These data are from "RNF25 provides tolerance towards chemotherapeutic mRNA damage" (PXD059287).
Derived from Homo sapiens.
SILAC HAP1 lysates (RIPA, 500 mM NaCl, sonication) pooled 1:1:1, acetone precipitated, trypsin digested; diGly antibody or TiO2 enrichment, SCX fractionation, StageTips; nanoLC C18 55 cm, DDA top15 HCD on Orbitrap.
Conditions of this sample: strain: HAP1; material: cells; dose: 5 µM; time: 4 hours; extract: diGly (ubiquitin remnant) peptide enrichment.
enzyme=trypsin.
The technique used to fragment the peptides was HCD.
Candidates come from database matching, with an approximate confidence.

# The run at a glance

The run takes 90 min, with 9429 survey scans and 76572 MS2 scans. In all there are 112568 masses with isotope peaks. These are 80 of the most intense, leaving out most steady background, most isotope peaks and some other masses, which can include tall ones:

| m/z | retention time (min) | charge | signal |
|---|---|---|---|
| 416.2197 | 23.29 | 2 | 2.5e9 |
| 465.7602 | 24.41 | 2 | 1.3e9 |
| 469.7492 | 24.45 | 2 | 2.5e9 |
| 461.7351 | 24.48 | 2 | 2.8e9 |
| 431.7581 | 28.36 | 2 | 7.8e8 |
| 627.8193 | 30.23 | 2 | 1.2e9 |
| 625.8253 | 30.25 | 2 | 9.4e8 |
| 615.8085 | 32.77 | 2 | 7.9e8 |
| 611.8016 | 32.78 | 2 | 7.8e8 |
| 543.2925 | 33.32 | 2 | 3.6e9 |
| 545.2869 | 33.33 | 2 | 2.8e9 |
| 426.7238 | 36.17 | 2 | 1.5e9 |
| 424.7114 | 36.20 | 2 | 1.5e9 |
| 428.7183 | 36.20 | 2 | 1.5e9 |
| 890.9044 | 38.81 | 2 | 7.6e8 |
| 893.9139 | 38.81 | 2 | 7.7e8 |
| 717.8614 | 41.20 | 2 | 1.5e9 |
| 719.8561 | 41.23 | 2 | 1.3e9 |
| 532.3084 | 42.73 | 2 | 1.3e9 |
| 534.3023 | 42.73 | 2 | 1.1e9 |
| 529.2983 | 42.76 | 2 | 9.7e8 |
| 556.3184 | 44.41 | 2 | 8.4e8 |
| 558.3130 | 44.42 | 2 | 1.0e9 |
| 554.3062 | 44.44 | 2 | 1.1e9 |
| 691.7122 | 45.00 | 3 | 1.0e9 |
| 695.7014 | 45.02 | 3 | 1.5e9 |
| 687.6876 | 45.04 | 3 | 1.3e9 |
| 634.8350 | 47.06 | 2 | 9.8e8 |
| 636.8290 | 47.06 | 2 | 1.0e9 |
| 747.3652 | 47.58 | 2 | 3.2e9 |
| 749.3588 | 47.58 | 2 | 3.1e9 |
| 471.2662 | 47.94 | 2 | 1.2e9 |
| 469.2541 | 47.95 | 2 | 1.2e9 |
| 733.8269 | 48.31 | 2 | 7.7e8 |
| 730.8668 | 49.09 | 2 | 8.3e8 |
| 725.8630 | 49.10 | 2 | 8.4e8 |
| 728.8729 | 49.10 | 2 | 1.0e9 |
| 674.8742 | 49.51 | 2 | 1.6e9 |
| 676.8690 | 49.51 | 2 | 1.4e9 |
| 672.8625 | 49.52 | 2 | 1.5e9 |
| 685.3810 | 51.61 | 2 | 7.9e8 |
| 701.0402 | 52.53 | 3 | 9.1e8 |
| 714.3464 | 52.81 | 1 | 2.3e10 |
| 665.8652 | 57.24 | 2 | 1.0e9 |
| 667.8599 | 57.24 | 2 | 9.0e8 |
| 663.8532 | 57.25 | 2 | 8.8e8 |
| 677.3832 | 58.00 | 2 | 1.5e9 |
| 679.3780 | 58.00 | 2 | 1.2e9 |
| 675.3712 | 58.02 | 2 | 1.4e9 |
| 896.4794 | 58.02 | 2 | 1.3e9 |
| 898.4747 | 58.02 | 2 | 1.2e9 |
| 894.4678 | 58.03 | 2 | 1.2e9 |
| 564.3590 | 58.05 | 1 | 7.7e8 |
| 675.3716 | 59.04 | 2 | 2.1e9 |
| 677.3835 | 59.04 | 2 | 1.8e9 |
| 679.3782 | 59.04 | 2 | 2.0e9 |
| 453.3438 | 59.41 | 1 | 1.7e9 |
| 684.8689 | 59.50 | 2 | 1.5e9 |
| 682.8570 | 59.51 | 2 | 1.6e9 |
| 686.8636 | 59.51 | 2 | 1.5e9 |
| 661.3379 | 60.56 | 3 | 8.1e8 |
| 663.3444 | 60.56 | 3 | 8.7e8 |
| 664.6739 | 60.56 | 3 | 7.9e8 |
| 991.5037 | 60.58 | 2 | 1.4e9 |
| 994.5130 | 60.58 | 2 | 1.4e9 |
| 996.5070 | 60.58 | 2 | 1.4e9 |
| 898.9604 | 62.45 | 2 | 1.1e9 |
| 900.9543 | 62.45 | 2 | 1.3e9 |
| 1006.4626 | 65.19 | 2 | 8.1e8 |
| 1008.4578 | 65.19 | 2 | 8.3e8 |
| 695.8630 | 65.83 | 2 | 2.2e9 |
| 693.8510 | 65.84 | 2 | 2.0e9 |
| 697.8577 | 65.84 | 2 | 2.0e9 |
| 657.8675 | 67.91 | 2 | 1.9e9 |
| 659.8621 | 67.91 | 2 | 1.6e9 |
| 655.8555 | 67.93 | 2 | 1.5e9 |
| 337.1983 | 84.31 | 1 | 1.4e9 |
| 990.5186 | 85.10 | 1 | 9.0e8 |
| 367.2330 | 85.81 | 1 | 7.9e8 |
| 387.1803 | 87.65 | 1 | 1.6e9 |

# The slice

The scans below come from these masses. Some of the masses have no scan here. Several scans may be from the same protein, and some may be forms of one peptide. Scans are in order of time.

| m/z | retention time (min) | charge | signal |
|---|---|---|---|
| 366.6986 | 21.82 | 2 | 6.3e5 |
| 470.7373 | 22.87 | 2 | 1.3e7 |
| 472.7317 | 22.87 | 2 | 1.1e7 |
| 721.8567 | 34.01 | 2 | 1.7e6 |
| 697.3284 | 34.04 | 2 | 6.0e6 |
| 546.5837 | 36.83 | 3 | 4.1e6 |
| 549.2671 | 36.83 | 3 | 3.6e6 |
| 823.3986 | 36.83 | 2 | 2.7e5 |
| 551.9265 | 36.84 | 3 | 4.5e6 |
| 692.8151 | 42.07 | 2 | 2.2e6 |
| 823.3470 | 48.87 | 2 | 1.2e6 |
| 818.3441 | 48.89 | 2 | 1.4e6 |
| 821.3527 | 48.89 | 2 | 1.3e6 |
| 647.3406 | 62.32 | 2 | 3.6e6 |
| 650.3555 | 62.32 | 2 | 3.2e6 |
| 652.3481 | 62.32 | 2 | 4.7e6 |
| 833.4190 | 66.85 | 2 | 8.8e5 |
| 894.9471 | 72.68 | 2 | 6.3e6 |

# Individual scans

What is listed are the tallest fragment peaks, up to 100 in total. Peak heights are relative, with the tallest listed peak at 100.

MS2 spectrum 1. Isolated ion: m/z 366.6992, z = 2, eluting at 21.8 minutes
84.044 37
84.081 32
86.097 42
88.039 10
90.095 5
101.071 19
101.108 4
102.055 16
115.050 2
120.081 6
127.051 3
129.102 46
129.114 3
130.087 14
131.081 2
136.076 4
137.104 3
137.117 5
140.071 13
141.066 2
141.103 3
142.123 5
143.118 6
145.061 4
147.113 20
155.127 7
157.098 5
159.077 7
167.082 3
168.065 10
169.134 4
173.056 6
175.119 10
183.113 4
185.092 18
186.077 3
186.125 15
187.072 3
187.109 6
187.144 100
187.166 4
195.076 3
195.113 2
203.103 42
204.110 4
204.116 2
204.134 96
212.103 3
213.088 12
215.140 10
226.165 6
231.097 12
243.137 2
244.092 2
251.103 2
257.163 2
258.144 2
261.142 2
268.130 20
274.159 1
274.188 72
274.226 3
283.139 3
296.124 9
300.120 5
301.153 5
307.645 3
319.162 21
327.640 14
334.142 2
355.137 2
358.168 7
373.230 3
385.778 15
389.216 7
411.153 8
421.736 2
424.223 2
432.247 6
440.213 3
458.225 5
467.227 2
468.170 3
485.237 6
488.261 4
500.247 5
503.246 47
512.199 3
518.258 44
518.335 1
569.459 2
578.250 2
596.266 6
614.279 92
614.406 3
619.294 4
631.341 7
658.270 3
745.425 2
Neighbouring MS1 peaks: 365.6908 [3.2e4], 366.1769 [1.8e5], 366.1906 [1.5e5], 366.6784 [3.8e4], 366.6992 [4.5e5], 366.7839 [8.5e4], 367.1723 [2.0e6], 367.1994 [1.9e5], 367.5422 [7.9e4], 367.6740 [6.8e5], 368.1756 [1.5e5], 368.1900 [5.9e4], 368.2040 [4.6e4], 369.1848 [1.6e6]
Marked peaks: {"y1": 147.113, "y2": 204.134, "y4": 389.216, "y4^2+": 195.113, "y5": 518.258, "y6": 631.341, "b2": 215.140, "y1-H2O": 129.102, "y1-NH3": 130.087, "y2-H2O": 186.125, "y2-NH3": 187.109, "y3-NH3": 301.153, "y5-H2O": 500.247, "a2": 187.144, "immonium E-H2O": 84.044, "immonium K-NH3": 84.081, "immonium L/I": 86.097, "immonium K": 101.108, "immonium E": 102.055}
Best hit: TIEANGK 95%
Protein: Dihydropyrimidinase-related protein 3 (DPYSL3, Q14195)

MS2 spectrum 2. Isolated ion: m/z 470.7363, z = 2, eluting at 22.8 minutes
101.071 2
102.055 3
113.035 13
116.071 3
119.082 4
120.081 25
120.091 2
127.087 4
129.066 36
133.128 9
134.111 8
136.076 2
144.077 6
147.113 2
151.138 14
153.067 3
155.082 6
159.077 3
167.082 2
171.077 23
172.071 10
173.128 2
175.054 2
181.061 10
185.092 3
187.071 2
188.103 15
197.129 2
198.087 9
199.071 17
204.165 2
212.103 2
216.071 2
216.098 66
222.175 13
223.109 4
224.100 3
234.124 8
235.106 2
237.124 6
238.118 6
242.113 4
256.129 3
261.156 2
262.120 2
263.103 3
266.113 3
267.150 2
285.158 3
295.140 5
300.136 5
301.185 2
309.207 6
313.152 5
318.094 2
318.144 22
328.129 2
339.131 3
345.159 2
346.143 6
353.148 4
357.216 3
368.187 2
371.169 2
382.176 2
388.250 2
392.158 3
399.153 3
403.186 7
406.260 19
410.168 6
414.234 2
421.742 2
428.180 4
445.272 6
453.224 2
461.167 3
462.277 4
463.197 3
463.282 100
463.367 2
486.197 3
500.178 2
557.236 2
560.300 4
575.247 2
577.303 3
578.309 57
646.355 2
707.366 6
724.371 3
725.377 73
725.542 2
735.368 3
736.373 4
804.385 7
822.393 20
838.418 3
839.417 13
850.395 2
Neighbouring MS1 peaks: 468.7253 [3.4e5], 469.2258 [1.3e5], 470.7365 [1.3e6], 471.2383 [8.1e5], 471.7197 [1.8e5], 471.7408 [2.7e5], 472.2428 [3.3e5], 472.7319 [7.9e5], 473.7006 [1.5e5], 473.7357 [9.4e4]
Marked peaks: {"y1": 151.138, "y2": 222.175, "y3": 309.207, "y4": 406.260, "y5": 463.282, "y6": 578.309, "y7": 725.377, "y8": 839.417, "b2": 216.098, "y1-H2O": 133.128, "y1-NH3": 134.111, "y2-H2O": 204.165, "y4-H2O": 388.250, "y5-H2O": 445.272, "y6-H2O": 560.300, "y7-H2O": 707.366, "y8-NH3": 822.393, "b2-H2O": 198.087, "b2-NH3": 199.071, "b3-H2O": 345.159, "b3-NH3": 346.143, "b4-NH3": 461.167, "a2": 188.103, "GP-CO internal": 127.087, "GP internal": 155.082, "SA internal": 159.077, "PS-H2O internal": 167.082, "PS internal": 185.092, "NF-CO internal": 234.124, "FD-CO internal": 235.106, "PSA-H2O internal": 238.118, "GPS internal": 242.113, "PSA internal": 256.129, "NF internal": 262.120, "FD internal": 263.103, "GPSA internal": 313.152, "immonium F": 120.081}
Best hit: TNFDGPSAK[+4.0251] 99%
Protein: EKC/KEOPS complex subunit GON7 (GON7, Q9BXV9)

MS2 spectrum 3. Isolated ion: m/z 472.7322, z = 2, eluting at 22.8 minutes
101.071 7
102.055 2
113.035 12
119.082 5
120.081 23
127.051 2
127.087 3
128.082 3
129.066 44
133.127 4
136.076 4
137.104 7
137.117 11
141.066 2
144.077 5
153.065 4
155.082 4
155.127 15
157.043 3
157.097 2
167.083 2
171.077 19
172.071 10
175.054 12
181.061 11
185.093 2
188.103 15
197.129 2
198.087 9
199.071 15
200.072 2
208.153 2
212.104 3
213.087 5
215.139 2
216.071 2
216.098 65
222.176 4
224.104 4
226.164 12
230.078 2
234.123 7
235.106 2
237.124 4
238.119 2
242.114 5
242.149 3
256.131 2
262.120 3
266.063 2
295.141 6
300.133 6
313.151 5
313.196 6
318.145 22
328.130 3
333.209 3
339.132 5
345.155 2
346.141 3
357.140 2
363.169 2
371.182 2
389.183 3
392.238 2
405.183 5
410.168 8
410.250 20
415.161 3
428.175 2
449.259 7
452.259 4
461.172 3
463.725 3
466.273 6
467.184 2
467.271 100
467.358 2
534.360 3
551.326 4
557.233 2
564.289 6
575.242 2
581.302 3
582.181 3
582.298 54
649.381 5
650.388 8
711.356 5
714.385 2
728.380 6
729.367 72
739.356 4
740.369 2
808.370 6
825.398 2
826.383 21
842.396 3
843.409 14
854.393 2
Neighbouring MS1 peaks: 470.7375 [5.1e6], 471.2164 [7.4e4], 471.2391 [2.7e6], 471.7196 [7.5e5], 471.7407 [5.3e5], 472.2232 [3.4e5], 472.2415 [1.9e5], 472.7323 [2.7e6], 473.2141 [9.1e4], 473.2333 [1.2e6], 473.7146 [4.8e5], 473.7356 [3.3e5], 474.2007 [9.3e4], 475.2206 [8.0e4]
Relative to scan 2, this peptide measures about 3.99 Da heavier. Shared peaks include scan 2's b2. Moved by the same mass: that scan's y1 to 155.127, y2 to 226.164, y3 to 313.196, y4 to 410.250, y5 to 467.271.
Marked peaks: {"y1": 155.127, "y2": 226.164, "y3": 313.196, "y4": 410.250, "y5": 467.271, "y6": 582.298, "y7": 729.367, "y8": 843.409, "b2": 216.098, "b3": 363.169, "y1-H2O": 137.117, "y2-H2O": 208.153, "y4-H2O": 392.238, "y5-H2O": 449.259, "y6-H2O": 564.289, "y7-H2O": 711.356, "y8-H2O": 825.398, "y8-NH3": 826.383, "b2-H2O": 198.087, "b2-NH3": 199.071, "b3-H2O": 345.155, "b3-NH3": 346.141, "b4-NH3": 461.172, "a2": 188.103, "precursor-H2O^2+": 463.725, "GP-CO internal": 127.087, "GP internal": 155.082, "PS-CO internal": 157.097, "PS-H2O internal": 167.083, "PS internal": 185.093, "GPS-H2O internal": 224.104, "NF-CO internal": 234.123, "PSA-H2O internal": 238.119, "GPS internal": 242.114, "PSA internal": 256.131, "NF internal": 262.120, "GPSA internal": 313.151, "DGPS internal": 357.140, "immonium F": 120.081}
Best hit: TNFDGPSAK[+8.0142] 99%
Protein: EKC/KEOPS complex subunit GON7 (GON7, Q9BXV9)

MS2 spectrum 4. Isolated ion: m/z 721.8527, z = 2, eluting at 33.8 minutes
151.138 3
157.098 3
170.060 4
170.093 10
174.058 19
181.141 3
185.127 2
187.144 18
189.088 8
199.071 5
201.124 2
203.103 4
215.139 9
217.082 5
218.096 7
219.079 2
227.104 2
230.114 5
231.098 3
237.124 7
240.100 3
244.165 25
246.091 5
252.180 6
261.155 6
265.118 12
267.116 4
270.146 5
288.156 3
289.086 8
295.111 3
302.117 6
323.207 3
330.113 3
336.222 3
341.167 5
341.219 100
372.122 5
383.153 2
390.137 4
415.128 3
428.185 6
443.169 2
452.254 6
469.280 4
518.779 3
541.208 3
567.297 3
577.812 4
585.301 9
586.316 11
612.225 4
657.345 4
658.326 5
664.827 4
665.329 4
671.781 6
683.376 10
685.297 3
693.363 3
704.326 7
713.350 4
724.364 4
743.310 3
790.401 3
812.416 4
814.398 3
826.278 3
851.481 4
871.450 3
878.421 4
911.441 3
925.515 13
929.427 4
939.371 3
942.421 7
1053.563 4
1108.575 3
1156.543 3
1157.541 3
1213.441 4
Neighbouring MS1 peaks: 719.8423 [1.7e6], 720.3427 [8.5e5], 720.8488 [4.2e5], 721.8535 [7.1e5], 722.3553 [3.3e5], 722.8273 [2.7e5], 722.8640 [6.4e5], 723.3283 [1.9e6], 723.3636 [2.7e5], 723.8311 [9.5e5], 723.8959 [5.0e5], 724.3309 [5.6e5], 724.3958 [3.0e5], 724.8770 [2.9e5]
Marked peaks: {"y2": 244.165, "y3": 341.219, "y4": 469.280, "y6": 683.376, "y7": 925.515, "y8": 1053.563, "y9^2+": 577.812, "b1": 174.058, "b2": 289.086, "b3": 390.137, "y3-H2O": 323.207, "y4-NH3": 452.254, "y8-NH3^2+": 518.779, "b3-H2O": 372.122, "b5-NH3": 743.310, "precursor-NH3^2+": 713.350, "DT-CO internal": 189.088, "DT-H2O internal": 199.071, "DT internal": 217.082, "TQ internal": 230.114, "QK[+114.0429]DV internal": 585.301}
Best hit: [+42.0106]-MDTQK[+114.0429]DVQPPK 99%
Protein: DNA-directed RNA polymerases I, II, and III subunit RPABC4 (POLR2K, P53803)

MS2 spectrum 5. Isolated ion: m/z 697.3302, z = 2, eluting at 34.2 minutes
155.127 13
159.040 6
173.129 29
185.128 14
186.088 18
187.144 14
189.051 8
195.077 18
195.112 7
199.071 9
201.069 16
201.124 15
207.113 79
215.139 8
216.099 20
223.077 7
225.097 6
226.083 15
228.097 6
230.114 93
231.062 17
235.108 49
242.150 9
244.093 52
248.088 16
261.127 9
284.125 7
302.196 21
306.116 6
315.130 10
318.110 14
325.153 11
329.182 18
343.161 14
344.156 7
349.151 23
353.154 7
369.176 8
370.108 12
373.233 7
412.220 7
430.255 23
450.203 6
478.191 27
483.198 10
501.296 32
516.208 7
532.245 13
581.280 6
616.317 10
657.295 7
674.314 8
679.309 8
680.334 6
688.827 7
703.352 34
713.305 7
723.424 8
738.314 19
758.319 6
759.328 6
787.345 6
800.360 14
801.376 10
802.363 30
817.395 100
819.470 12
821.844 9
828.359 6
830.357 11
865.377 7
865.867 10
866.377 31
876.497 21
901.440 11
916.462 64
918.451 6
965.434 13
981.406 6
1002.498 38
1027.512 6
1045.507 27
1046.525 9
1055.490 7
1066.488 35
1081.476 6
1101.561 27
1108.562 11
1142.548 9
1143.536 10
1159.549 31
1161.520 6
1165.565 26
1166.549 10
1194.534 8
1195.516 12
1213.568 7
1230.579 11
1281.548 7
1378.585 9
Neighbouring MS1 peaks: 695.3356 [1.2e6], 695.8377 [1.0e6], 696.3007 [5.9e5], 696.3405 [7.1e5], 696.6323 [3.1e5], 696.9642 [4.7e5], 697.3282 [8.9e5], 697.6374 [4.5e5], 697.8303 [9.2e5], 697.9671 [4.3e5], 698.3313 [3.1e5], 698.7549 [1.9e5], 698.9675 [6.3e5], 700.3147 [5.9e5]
Marked peaks: {"y1": 155.127, "y2": 302.196, "y3": 373.233, "y4": 430.255, "y5": 501.296, "y6": 616.317, "y7": 703.352, "y8": 817.395, "y9": 916.462, "y10": 1045.507, "y11": 1159.549, "y12": 1230.579, "b2": 235.108, "b3": 349.151, "b4": 478.191, "y8-NH3": 800.360, "y12-NH3": 1213.568, "a2": 207.113, "DAG internal": 244.093, "ANE internal": 315.130, "NEV-H2O internal": 325.153, "NEV internal": 343.161}
Best hit: YANEVNSDAGAFK[+8.0142] 99%
Protein: Signal recognition particle subunit SRP68 (SRP68, Q9UHB9)

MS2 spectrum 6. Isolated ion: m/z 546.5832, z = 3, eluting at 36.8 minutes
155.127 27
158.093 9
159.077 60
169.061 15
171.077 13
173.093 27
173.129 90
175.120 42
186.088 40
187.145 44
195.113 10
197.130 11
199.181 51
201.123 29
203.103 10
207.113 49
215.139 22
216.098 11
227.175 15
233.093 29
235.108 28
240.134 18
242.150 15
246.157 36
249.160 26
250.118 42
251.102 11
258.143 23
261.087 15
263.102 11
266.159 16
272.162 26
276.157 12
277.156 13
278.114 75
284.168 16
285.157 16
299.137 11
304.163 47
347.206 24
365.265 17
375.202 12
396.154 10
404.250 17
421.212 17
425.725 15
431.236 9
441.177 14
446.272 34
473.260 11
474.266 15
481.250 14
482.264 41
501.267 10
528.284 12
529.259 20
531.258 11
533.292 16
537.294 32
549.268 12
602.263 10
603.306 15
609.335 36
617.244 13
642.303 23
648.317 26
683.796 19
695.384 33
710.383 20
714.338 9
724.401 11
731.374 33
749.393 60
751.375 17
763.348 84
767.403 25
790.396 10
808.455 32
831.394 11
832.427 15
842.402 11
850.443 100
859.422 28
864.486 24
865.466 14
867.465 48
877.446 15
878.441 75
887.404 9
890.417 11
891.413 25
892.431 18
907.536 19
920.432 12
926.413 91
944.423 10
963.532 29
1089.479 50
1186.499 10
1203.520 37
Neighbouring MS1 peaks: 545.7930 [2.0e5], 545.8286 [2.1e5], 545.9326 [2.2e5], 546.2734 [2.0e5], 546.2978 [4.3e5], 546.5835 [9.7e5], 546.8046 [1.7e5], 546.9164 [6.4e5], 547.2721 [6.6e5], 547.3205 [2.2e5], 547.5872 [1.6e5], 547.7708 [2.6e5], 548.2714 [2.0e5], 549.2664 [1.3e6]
Marked peaks: {"y2": 276.157, "y3": 404.250, "y4": 533.292, "y5": 648.317, "y6": 763.348, "y7": 926.413, "y8": 1089.479, "y9": 1203.520, "y9^2+": 602.263, "y10^2+": 683.796, "b2": 159.077, "b3": 272.162, "b5": 549.268, "y2-H2O": 258.143, "y9-NH3": 1186.499, "b5-H2O": 531.258}
Best hit: TGLYNYYDDEKEK 99%
Protein: Serpin H1 (SERPINH1, P50454)

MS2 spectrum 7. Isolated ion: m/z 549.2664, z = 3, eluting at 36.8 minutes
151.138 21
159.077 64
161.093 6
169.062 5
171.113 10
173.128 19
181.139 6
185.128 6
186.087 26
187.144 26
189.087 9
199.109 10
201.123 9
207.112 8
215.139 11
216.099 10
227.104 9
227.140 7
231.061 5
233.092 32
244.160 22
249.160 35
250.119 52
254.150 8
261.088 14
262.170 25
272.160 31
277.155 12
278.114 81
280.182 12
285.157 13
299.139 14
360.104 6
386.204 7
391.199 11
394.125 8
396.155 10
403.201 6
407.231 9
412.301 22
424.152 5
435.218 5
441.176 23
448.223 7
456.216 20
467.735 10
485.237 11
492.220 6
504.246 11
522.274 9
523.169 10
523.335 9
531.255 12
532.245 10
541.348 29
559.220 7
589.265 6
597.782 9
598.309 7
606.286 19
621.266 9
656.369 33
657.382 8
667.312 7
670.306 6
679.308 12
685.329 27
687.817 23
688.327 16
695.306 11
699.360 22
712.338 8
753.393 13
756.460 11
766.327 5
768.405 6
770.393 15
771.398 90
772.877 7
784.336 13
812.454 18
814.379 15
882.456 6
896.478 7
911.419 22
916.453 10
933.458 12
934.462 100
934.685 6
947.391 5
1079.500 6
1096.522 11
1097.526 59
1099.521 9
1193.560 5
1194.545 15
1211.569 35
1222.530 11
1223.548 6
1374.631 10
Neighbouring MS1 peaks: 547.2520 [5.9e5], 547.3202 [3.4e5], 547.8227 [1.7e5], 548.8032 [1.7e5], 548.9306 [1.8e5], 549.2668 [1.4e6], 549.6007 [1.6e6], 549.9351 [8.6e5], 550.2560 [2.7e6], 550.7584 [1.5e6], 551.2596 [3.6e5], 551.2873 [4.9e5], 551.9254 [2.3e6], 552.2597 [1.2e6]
Compared with scan 6, the neutral mass is about 8.05 Da heavier. Recurring here: scan 6's b2 and b3. Moved by the same mass: that scan's y3 to 412.301, y4 to 541.348, y5 to 656.369, y6 to 771.398, y7 to 934.462.
Marked peaks: {"y1": 151.138, "y2": 280.182, "y3": 412.301, "y4": 541.348, "y5": 656.369, "y6": 771.398, "y6^2+": 386.204, "y7": 934.462, "y7^2+": 467.735, "y8": 1097.526, "y9": 1211.569, "y9^2+": 606.286, "y10": 1374.631, "y10^2+": 687.817, "y12^2+": 772.877, "b2": 159.077, "b3": 272.160, "b6": 712.338, "y2-H2O": 262.170, "y4-H2O": 523.335, "y6-H2O": 753.393, "y7-H2O": 916.453, "y9-H2O": 1193.560, "y9-NH3": 1194.545, "y9-NH3^2+": 597.782, "y10-NH3^2+": 679.308, "b3-H2O": 254.150, "b5-H2O": 531.255, "b5-NH3": 532.245, "b6-NH3": 695.306, "GL internal": 171.113, "DD internal": 231.061, "LY-CO internal": 249.160, "YN-CO internal": 250.119, "LY internal": 277.155, "YN internal": 278.114, "DDE internal": 360.104, "LYN internal": 391.199, "YDD internal": 394.125, "YNY internal": 441.176, "GLYN internal": 448.223, "YDDE internal": 523.169}
Best hit: TGLYNYYDDEK[+4.0251]EK[+4.0251] 99%
Protein: Serpin H1 (SERPINH1, P50454)

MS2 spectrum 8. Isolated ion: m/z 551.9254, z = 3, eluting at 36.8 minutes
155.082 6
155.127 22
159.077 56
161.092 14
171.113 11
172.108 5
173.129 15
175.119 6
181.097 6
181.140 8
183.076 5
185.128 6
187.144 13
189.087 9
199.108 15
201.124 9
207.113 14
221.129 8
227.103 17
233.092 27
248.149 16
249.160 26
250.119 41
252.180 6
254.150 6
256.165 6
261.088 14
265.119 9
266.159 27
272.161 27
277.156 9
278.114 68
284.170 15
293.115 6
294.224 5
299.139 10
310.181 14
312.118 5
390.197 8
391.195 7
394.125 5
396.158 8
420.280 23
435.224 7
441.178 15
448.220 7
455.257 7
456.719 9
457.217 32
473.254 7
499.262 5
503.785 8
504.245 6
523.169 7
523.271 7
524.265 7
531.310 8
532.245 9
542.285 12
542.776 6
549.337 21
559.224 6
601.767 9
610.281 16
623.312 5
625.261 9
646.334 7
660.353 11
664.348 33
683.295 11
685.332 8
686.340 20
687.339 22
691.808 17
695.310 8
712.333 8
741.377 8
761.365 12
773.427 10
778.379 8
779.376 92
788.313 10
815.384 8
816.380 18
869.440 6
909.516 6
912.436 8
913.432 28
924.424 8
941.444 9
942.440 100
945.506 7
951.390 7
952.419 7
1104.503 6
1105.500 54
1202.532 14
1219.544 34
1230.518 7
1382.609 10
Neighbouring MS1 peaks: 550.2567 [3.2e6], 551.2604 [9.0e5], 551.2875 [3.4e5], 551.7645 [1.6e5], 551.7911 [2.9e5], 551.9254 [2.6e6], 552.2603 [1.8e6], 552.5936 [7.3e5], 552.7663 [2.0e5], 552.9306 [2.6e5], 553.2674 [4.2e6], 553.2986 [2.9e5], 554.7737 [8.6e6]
Against scan 6, the neutral mass is about 16.03 Da heavier. The peaks in common include scan 6's b2 and b3. Shifted by that mass: scan 6's y3 to 420.280, y5 to 664.348, y6 to 779.376, y7 to 942.440, y8 to 1105.500.
Marked peaks: {"y1": 155.127, "y2": 284.170, "y3": 420.280, "y5": 664.348, "y6": 779.376, "y7": 942.440, "y8": 1105.500, "y9": 1219.544, "y9^2+": 610.281, "y10": 1382.609, "y10^2+": 691.808, "b2": 159.077, "b3": 272.161, "b4": 435.224, "b6": 712.333, "y2-H2O": 266.159, "y4-H2O": 531.310, "y5-H2O": 646.334, "y6-H2O": 761.365, "y7-H2O": 924.424, "y9-NH3^2+": 601.767, "y10-NH3^2+": 683.295, "b3-H2O": 254.150, "b5-NH3": 532.245, "b6-NH3": 695.310, "GL internal": 171.113, "LY-CO internal": 249.160, "YN-CO internal": 250.119, "LY internal": 277.156, "YN internal": 278.114, "LYN internal": 391.195, "YDD internal": 394.125, "YNY internal": 441.178, "GLYN internal": 448.220, "YDDE internal": 523.169}
Best hit: TGLYNYYDDEK[+8.0142]EK[+8.0142] 99%
Protein: Serpin H1 (SERPINH1, P50454)

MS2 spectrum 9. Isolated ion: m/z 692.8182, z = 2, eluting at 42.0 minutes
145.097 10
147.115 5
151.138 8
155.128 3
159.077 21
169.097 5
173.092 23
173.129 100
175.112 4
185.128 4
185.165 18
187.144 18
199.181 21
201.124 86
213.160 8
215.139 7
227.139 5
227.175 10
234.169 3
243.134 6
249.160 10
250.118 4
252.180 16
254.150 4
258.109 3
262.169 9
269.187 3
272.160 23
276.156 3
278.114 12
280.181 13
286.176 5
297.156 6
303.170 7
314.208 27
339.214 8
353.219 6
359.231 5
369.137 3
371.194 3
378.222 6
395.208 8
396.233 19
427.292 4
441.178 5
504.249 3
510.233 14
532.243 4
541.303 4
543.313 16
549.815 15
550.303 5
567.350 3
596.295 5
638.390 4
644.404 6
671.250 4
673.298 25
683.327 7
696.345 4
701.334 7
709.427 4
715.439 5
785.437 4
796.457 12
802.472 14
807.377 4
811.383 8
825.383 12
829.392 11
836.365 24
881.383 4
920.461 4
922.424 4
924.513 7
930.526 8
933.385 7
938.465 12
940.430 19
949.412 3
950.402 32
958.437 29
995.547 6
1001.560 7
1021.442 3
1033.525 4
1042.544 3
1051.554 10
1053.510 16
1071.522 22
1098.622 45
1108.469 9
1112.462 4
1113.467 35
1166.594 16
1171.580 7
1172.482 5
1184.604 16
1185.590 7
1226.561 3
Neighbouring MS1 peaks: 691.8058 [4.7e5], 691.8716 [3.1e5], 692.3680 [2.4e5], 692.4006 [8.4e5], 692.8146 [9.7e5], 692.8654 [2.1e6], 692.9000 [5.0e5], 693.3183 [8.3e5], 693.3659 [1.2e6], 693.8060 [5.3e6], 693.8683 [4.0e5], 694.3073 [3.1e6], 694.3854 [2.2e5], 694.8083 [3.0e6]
Against scan 7, the neutral mass is about 261.16 Da lighter. The peaks in common include scan 7's b2, b3, y1 and y2. Moved by the same mass: scan 7's y5 to 395.208 (y3 here), y6 to 510.233 (y4 here), y7 to 673.298 (y5 here), y8 to 836.365 (y6 here), y9 to 950.402 (y7 here).
Marked peaks: {"y1": 151.138, "y2": 280.181, "y3": 395.208, "y4": 510.233, "y5": 673.298, "y6": 836.365, "y7": 950.402, "y8": 1113.467, "y9": 1226.561, "b2": 159.077, "b3": 272.160, "y2-H2O": 262.169, "y7-NH3": 933.385, "b3-H2O": 254.150, "b5-NH3": 532.243, "YNY internal": 441.178}
Best hit: TGLYNYYDDEK[+4.0251] 99%
Protein: Serpin H1 (SERPINH1, P50454)

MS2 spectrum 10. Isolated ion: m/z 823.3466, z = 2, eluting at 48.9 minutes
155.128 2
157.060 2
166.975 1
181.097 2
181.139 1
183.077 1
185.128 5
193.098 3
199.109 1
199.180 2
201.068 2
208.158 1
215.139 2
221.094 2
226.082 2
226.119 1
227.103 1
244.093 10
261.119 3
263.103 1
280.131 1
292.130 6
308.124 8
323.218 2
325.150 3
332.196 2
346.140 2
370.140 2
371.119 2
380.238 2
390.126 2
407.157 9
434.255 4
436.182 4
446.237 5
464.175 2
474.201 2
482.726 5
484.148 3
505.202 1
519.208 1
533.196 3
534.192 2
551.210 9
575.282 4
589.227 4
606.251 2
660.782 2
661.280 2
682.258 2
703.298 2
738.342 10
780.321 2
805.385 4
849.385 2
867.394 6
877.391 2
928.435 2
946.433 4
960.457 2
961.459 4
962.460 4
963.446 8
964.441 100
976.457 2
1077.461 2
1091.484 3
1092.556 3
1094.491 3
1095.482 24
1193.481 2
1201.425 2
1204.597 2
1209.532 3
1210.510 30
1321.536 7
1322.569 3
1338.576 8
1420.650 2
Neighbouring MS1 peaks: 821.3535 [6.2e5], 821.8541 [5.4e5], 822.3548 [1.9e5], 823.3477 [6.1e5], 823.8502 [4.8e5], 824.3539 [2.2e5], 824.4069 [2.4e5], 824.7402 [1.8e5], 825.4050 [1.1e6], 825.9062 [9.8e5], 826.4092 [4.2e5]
Marked peaks: {"y1": 185.128, "y2": 332.196, "y3": 446.237, "y4": 575.282, "y5": 738.342, "y6": 867.394, "y7": 964.441, "y7^2+": 482.726, "y8": 1095.482, "y9": 1210.510, "y10": 1338.576, "b3": 308.124, "b4": 436.182, "b5": 551.210, "b6": 682.258, "y6-H2O": 849.385, "y7-H2O": 946.433, "y8-H2O": 1077.461, "y9-NH3": 1193.481, "y10-NH3": 1321.536, "y10-H2O^2+": 660.782, "y10-NH3^2+": 661.280, "b5-H2O": 533.196, "a3": 280.131, "GY-CO internal": 193.098, "PE-CO internal": 199.109, "GY internal": 221.094, "PE internal": 227.103, "QD internal": 244.093, "YQ internal": 292.130, "YQD internal": 407.157, "GYQD internal": 464.175, "PEYE internal": 519.208, "PEYENF internal": 780.321}
Best hit: SGYQDMPEYENFR[+10.0083] 99%
Protein: Protein transport protein Sec23A (SEC23A, Q15436)

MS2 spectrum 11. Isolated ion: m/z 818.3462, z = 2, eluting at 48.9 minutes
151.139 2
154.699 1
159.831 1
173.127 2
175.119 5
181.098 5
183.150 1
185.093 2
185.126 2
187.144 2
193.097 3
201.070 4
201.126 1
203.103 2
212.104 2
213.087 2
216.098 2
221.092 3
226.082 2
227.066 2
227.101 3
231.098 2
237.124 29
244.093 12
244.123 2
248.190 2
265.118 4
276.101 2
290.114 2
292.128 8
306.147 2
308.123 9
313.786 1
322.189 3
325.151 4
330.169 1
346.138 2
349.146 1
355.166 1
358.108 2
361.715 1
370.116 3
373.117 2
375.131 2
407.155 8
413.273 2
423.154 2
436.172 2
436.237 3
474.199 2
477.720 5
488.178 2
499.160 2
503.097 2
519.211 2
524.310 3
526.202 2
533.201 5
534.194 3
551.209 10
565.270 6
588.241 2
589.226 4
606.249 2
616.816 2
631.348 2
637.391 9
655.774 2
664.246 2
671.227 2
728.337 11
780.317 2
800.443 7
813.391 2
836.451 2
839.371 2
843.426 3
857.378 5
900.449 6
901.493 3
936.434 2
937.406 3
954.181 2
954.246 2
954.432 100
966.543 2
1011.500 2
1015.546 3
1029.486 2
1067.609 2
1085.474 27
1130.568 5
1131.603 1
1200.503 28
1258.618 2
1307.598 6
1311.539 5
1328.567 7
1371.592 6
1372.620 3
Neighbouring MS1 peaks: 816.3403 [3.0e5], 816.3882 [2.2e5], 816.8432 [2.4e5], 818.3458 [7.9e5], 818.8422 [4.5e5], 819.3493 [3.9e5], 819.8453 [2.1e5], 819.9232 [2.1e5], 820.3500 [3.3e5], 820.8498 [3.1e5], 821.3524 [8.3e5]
Relative to scan 10, the neutral mass is about 10.00 Da lighter. Recurring here: that scan's b3 and b5. Moved by the same mass: that scan's y2 to 322.189, y3 to 436.237, y4 to 565.270, y5 to 728.337, y6 to 857.378.
Marked peaks: {"y1": 175.119, "y2": 322.189, "y3": 436.237, "y4": 565.270, "y5": 728.337, "y6": 857.378, "y7": 954.432, "y7^2+": 477.720, "y8": 1085.474, "y9": 1200.503, "y10": 1328.567, "b3": 308.123, "b5": 551.209, "y6-H2O": 839.371, "y7-H2O": 936.434, "y7-NH3": 937.406, "y10-NH3": 1311.539, "y10-H2O^2+": 655.774, "b3-H2O": 290.114, "b5-H2O": 533.201, "b6-H2O": 664.246, "GY-CO internal": 193.097, "QD-CO internal": 216.098, "GY internal": 221.092, "PE internal": 227.101, "QD internal": 244.093, "YQ internal": 292.128, "QDM internal": 375.131, "YQD internal": 407.155, "PEYE internal": 519.211, "PEYENF internal": 780.317}
Best hit: SGYQDMPEYENFR 99%
Protein: Protein transport protein Sec23A (SEC23A, Q15436)

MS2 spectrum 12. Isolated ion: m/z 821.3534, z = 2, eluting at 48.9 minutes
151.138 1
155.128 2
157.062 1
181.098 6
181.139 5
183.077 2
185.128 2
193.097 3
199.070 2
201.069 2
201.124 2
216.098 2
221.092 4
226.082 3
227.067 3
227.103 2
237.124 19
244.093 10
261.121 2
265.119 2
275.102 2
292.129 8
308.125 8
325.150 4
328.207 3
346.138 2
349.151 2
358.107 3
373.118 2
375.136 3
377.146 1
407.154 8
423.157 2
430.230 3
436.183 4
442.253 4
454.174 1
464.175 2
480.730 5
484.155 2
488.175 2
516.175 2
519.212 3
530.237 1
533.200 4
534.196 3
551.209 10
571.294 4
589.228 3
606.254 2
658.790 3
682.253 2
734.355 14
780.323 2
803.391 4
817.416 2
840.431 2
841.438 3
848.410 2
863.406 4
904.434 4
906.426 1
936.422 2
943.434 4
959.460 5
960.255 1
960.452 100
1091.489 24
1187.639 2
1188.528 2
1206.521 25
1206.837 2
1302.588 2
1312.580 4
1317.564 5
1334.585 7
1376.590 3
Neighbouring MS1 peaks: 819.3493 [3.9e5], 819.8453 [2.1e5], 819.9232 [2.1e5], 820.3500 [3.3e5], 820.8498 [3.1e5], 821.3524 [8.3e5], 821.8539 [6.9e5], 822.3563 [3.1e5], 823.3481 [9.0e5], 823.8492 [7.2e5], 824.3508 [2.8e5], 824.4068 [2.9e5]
Against scan 11, the neutral mass is about 6.01 Da heavier. Shared peaks include that scan's b3 and b5. Moved by the same mass: scan 11's y1 to 181.139, y2 to 328.207, y3 to 442.253, y4 to 571.294, y5 to 734.355.
Marked peaks: {"y1": 181.139, "y2": 328.207, "y3": 442.253, "y4": 571.294, "y5": 734.355, "y6": 863.406, "y7": 960.452, "y7^2+": 480.730, "y8": 1091.489, "y9": 1206.521, "y10": 1334.585, "b3": 308.125, "b4": 436.183, "b5": 551.209, "b6": 682.253, "y7-NH3": 943.434, "y9-H2O": 1188.528, "y10-NH3": 1317.564, "y10-H2O^2+": 658.790, "b5-H2O": 533.200, "GY-CO internal": 193.097, "QD-CO internal": 216.098, "GY internal": 221.092, "PE internal": 227.103, "QD internal": 244.093, "YQ internal": 292.129, "GYQ internal": 349.151, "QDM internal": 375.136, "YQD internal": 407.154, "GYQD internal": 464.175, "PEYE internal": 519.212, "PEYENF internal": 780.323}
Best hit: SGYQDMPEYENFR[+6.0201] 99%
Protein: Protein transport protein Sec23A (SEC23A, Q15436)

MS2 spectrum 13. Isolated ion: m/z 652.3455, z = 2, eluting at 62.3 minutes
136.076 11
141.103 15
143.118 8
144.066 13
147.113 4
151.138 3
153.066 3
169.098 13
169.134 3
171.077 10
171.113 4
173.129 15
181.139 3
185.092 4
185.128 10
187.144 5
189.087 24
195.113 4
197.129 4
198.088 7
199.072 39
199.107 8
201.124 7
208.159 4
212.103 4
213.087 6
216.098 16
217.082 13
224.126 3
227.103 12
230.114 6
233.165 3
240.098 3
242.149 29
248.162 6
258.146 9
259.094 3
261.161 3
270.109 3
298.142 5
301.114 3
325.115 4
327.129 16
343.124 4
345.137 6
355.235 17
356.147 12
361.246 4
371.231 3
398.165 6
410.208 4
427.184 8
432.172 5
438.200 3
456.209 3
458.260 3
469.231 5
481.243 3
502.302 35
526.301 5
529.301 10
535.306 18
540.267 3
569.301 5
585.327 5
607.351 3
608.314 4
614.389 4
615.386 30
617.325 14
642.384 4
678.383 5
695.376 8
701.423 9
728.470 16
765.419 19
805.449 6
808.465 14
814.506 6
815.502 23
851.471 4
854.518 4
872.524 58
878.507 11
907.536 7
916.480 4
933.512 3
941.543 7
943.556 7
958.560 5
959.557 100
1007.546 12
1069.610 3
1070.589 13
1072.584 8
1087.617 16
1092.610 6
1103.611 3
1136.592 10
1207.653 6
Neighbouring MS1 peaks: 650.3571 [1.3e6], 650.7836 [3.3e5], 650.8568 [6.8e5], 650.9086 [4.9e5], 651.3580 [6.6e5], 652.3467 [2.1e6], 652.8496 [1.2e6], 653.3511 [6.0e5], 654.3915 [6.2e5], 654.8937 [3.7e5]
Marked peaks: {"y1": 185.128, "y2": 242.149, "y3": 355.235, "y4": 502.302, "y5": 615.386, "y6": 728.470, "y7": 815.502, "y8": 872.524, "y9": 959.557, "y10": 1087.617, "b2": 217.082, "b3": 345.137, "b4": 432.172, "y8-H2O": 854.518, "y9-H2O": 941.543, "y10-H2O": 1069.610, "y10-NH3": 1070.589, "y10-H2O^2+": 535.306, "b2-H2O": 199.072, "b3-H2O": 327.129, "a2": 189.087, "IG-CO internal": 143.118, "IG internal": 171.113, "SL-CO internal": 173.129, "QS-H2O internal": 198.088, "SL internal": 201.124, "TQ-H2O internal": 212.103, "QS internal": 216.098, "TQ internal": 230.114, "LF-CO internal": 233.165, "GSL internal": 258.146, "LF internal": 261.161, "GSLL internal": 371.231}
Best hit: DTQSGSLLFIGR[+10.0083] 99%
Protein: Serpin H1 (SERPINH1, P50454)

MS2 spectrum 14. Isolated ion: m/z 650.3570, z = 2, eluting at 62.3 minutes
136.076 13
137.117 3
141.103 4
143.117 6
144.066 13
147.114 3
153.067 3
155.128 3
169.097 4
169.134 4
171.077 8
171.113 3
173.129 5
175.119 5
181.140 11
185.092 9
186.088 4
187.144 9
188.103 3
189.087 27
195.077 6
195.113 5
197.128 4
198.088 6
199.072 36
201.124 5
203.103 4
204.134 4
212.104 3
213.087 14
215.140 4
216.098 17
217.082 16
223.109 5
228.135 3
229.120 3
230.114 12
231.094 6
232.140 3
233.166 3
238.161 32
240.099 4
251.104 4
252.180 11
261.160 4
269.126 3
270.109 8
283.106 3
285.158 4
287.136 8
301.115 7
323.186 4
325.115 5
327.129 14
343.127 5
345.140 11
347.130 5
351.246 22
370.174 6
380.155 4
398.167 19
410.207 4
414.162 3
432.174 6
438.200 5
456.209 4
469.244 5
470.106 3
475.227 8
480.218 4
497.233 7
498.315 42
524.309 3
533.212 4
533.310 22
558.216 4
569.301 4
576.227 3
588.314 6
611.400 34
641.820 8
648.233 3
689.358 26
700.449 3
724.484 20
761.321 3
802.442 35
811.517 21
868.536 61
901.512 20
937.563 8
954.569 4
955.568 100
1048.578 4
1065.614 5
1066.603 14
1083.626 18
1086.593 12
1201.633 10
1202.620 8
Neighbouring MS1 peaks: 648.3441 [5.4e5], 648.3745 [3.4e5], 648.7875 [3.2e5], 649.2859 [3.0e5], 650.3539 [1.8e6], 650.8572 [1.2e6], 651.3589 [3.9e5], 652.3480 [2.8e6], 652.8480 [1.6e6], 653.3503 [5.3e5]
Compared with scan 13, the neutral mass is about 3.98 Da lighter. Recurring here: that scan's b2, b3 and b4. Shifted by that mass: scan 13's y4 to 498.315, y5 to 611.400, y6 to 724.484, y7 to 811.517, y8 to 868.536.
Marked peaks: {"y1": 181.140, "y2": 238.161, "y3": 351.246, "y4": 498.315, "y5": 611.400, "y6": 724.484, "y7": 811.517, "y8": 868.536, "y9": 955.568, "y10": 1083.626, "b2": 217.082, "b3": 345.140, "b4": 432.174, "b6": 576.227, "y9-H2O": 937.563, "y10-H2O": 1065.614, "y10-NH3": 1066.603, "y10-H2O^2+": 533.310, "b2-H2O": 199.072, "b3-H2O": 327.129, "b4-H2O": 414.162, "b6-H2O": 558.216, "a2": 189.087, "IG-CO internal": 143.117, "IG internal": 171.113, "SL-CO internal": 173.129, "QS-CO internal": 188.103, "QS-H2O internal": 198.088, "SL internal": 201.124, "TQ-H2O internal": 212.104, "QS internal": 216.098, "TQ internal": 230.114, "LF-CO internal": 233.166, "LF internal": 261.160}
Best hit: DTQSGSLLFIGR[+6.0201] 99%
Protein: Serpin H1 (SERPINH1, P50454)

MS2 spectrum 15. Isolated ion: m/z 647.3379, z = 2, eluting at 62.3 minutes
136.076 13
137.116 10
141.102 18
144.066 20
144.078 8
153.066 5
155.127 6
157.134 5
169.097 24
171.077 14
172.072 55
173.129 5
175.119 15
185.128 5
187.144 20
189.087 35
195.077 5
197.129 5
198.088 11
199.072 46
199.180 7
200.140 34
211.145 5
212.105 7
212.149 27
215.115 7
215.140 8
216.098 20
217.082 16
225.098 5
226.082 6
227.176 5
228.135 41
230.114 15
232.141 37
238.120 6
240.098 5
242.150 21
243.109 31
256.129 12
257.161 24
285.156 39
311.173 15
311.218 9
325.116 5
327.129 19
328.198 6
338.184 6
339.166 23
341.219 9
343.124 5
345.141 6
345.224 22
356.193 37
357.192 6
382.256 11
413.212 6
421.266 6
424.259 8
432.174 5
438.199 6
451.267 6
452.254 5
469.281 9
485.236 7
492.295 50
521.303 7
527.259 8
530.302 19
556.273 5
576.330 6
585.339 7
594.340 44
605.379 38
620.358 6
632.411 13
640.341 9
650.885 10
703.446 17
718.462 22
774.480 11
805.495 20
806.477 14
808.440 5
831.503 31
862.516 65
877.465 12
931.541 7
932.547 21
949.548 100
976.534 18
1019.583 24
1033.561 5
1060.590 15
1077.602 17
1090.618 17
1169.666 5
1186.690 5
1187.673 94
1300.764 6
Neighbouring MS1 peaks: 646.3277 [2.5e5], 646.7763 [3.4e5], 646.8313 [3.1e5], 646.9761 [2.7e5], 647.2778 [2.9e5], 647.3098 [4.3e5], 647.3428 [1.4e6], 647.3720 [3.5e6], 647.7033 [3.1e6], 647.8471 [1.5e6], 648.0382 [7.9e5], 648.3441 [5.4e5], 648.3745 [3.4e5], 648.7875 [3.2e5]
Compared with scan 14, this peptide measures about 6.04 Da lighter. Shared peaks include scan 14's b2, b3 and b4. Shifted by that mass: that scan's y6 to 718.462, y7 to 805.495, y8 to 862.516, y9 to 949.548, y10 to 1077.602.
Marked peaks: {"y1": 175.119, "y2": 232.141, "y3": 345.224, "y4": 492.295, "y5": 605.379, "y6": 718.462, "y7": 805.495, "y8": 862.516, "y9": 949.548, "y10": 1077.602, "b2": 217.082, "b3": 345.141, "b4": 432.174, "y2-NH3": 215.115, "y3-NH3": 328.198, "y9-H2O": 931.541, "y10-NH3": 1060.590, "y10-H2O^2+": 530.302, "b2-H2O": 199.072, "b3-H2O": 327.129, "a2": 189.087}
Best hit: DTQSGSLLFIGR 90%
Protein: Serpin H1 (SERPINH1, P50454)

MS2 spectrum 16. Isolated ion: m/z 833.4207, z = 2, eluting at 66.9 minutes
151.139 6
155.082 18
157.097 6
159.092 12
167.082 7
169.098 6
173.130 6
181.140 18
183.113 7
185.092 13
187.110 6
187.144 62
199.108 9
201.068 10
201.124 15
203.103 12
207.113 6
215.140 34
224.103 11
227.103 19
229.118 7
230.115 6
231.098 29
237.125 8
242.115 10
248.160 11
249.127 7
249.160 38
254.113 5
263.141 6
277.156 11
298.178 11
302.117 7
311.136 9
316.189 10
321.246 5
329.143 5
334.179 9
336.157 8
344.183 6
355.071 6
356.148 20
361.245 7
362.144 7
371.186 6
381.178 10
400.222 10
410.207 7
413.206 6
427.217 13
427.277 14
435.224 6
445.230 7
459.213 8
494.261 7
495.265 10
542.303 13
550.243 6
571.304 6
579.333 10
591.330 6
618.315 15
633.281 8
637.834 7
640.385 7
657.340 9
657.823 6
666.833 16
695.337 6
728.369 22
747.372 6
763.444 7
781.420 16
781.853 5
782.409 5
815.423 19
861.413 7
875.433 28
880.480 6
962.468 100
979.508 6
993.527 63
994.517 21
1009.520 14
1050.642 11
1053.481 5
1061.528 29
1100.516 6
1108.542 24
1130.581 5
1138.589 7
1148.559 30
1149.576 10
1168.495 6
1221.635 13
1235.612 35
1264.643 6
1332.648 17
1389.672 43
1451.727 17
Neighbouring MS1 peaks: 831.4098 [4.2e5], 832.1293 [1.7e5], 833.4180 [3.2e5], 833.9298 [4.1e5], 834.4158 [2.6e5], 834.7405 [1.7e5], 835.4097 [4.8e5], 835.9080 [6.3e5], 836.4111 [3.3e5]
Marked peaks: {"y1": 181.140, "y3": 427.277, "y4": 542.303, "y5": 657.340, "y6": 728.369, "y7": 875.433, "y8": 962.468, "y9": 1061.528, "y10": 1148.559, "y11": 1235.612, "y11^2+": 618.315, "y12": 1332.648, "y12^2+": 666.833, "y13": 1389.672, "y13^2+": 695.337, "b2": 277.156, "b3": 334.179, "y12-H2O^2+": 657.823, "a2": 249.160, "GPS-H2O internal": 224.103, "GPS internal": 242.115}
Best hit: LYGPSSVSFADDFVR[+6.0201] 99%
Protein: Serpin H1 (SERPINH1, P50454)

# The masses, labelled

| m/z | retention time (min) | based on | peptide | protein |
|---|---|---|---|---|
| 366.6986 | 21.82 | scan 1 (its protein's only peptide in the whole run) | TIEANGK | DPYSL3 (rests on one peptide) |
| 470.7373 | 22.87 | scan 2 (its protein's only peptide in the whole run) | TNFDGPSAK[+4.0251] | GON7 (rests on one peptide) |
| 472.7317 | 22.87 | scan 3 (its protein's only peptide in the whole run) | TNFDGPSAK[+8.0142] | GON7 (rests on one peptide) |
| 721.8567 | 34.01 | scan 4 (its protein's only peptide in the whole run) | [+42.0106]-MDTQK[+114.0429]DVQPPK | POLR2K (rests on one peptide) |
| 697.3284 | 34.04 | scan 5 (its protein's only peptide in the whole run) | YANEVNSDAGAFK[+8.0142] | SRP68 (rests on one peptide) |
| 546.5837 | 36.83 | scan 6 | TGLYNYYDDEKEK | SERPINH1 |
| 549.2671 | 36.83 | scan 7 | TGLYNYYDDEK[+4.0251]EK[+4.0251] | SERPINH1 |
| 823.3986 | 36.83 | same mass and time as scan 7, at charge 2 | TGLYNYYDDEK[+4.0251]EK[+4.0251] | SERPINH1 |
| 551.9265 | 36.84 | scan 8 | TGLYNYYDDEK[+8.0142]EK[+8.0142] | SERPINH1 |
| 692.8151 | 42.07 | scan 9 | TGLYNYYDDEK[+4.0251] | SERPINH1 |
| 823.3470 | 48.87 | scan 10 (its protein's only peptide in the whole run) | SGYQDMPEYENFR[+10.0083] | SEC23A (rests on one peptide) |
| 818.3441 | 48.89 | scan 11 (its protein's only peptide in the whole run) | SGYQDMPEYENFR | SEC23A (rests on one peptide) |
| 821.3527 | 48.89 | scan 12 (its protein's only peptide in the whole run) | SGYQDMPEYENFR[+6.0201] | SEC23A (rests on one peptide) |
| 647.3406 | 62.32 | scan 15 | DTQSGSLLFIGR | SERPINH1 |
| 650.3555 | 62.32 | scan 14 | DTQSGSLLFIGR[+6.0201] | SERPINH1 |
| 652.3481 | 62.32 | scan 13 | DTQSGSLLFIGR[+10.0083] | SERPINH1 |
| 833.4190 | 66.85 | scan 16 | LYGPSSVSFADDFVR[+6.0201] | SERPINH1 |
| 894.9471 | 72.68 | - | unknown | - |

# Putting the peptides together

- Scans 6, 7, 8, 9, 13, 14, 15 and 16: 4 peptides of Serpin H1 (SERPINH1, P50454). These scans cover residues 134-148, 240-252 and 394-405 of its 418 residues.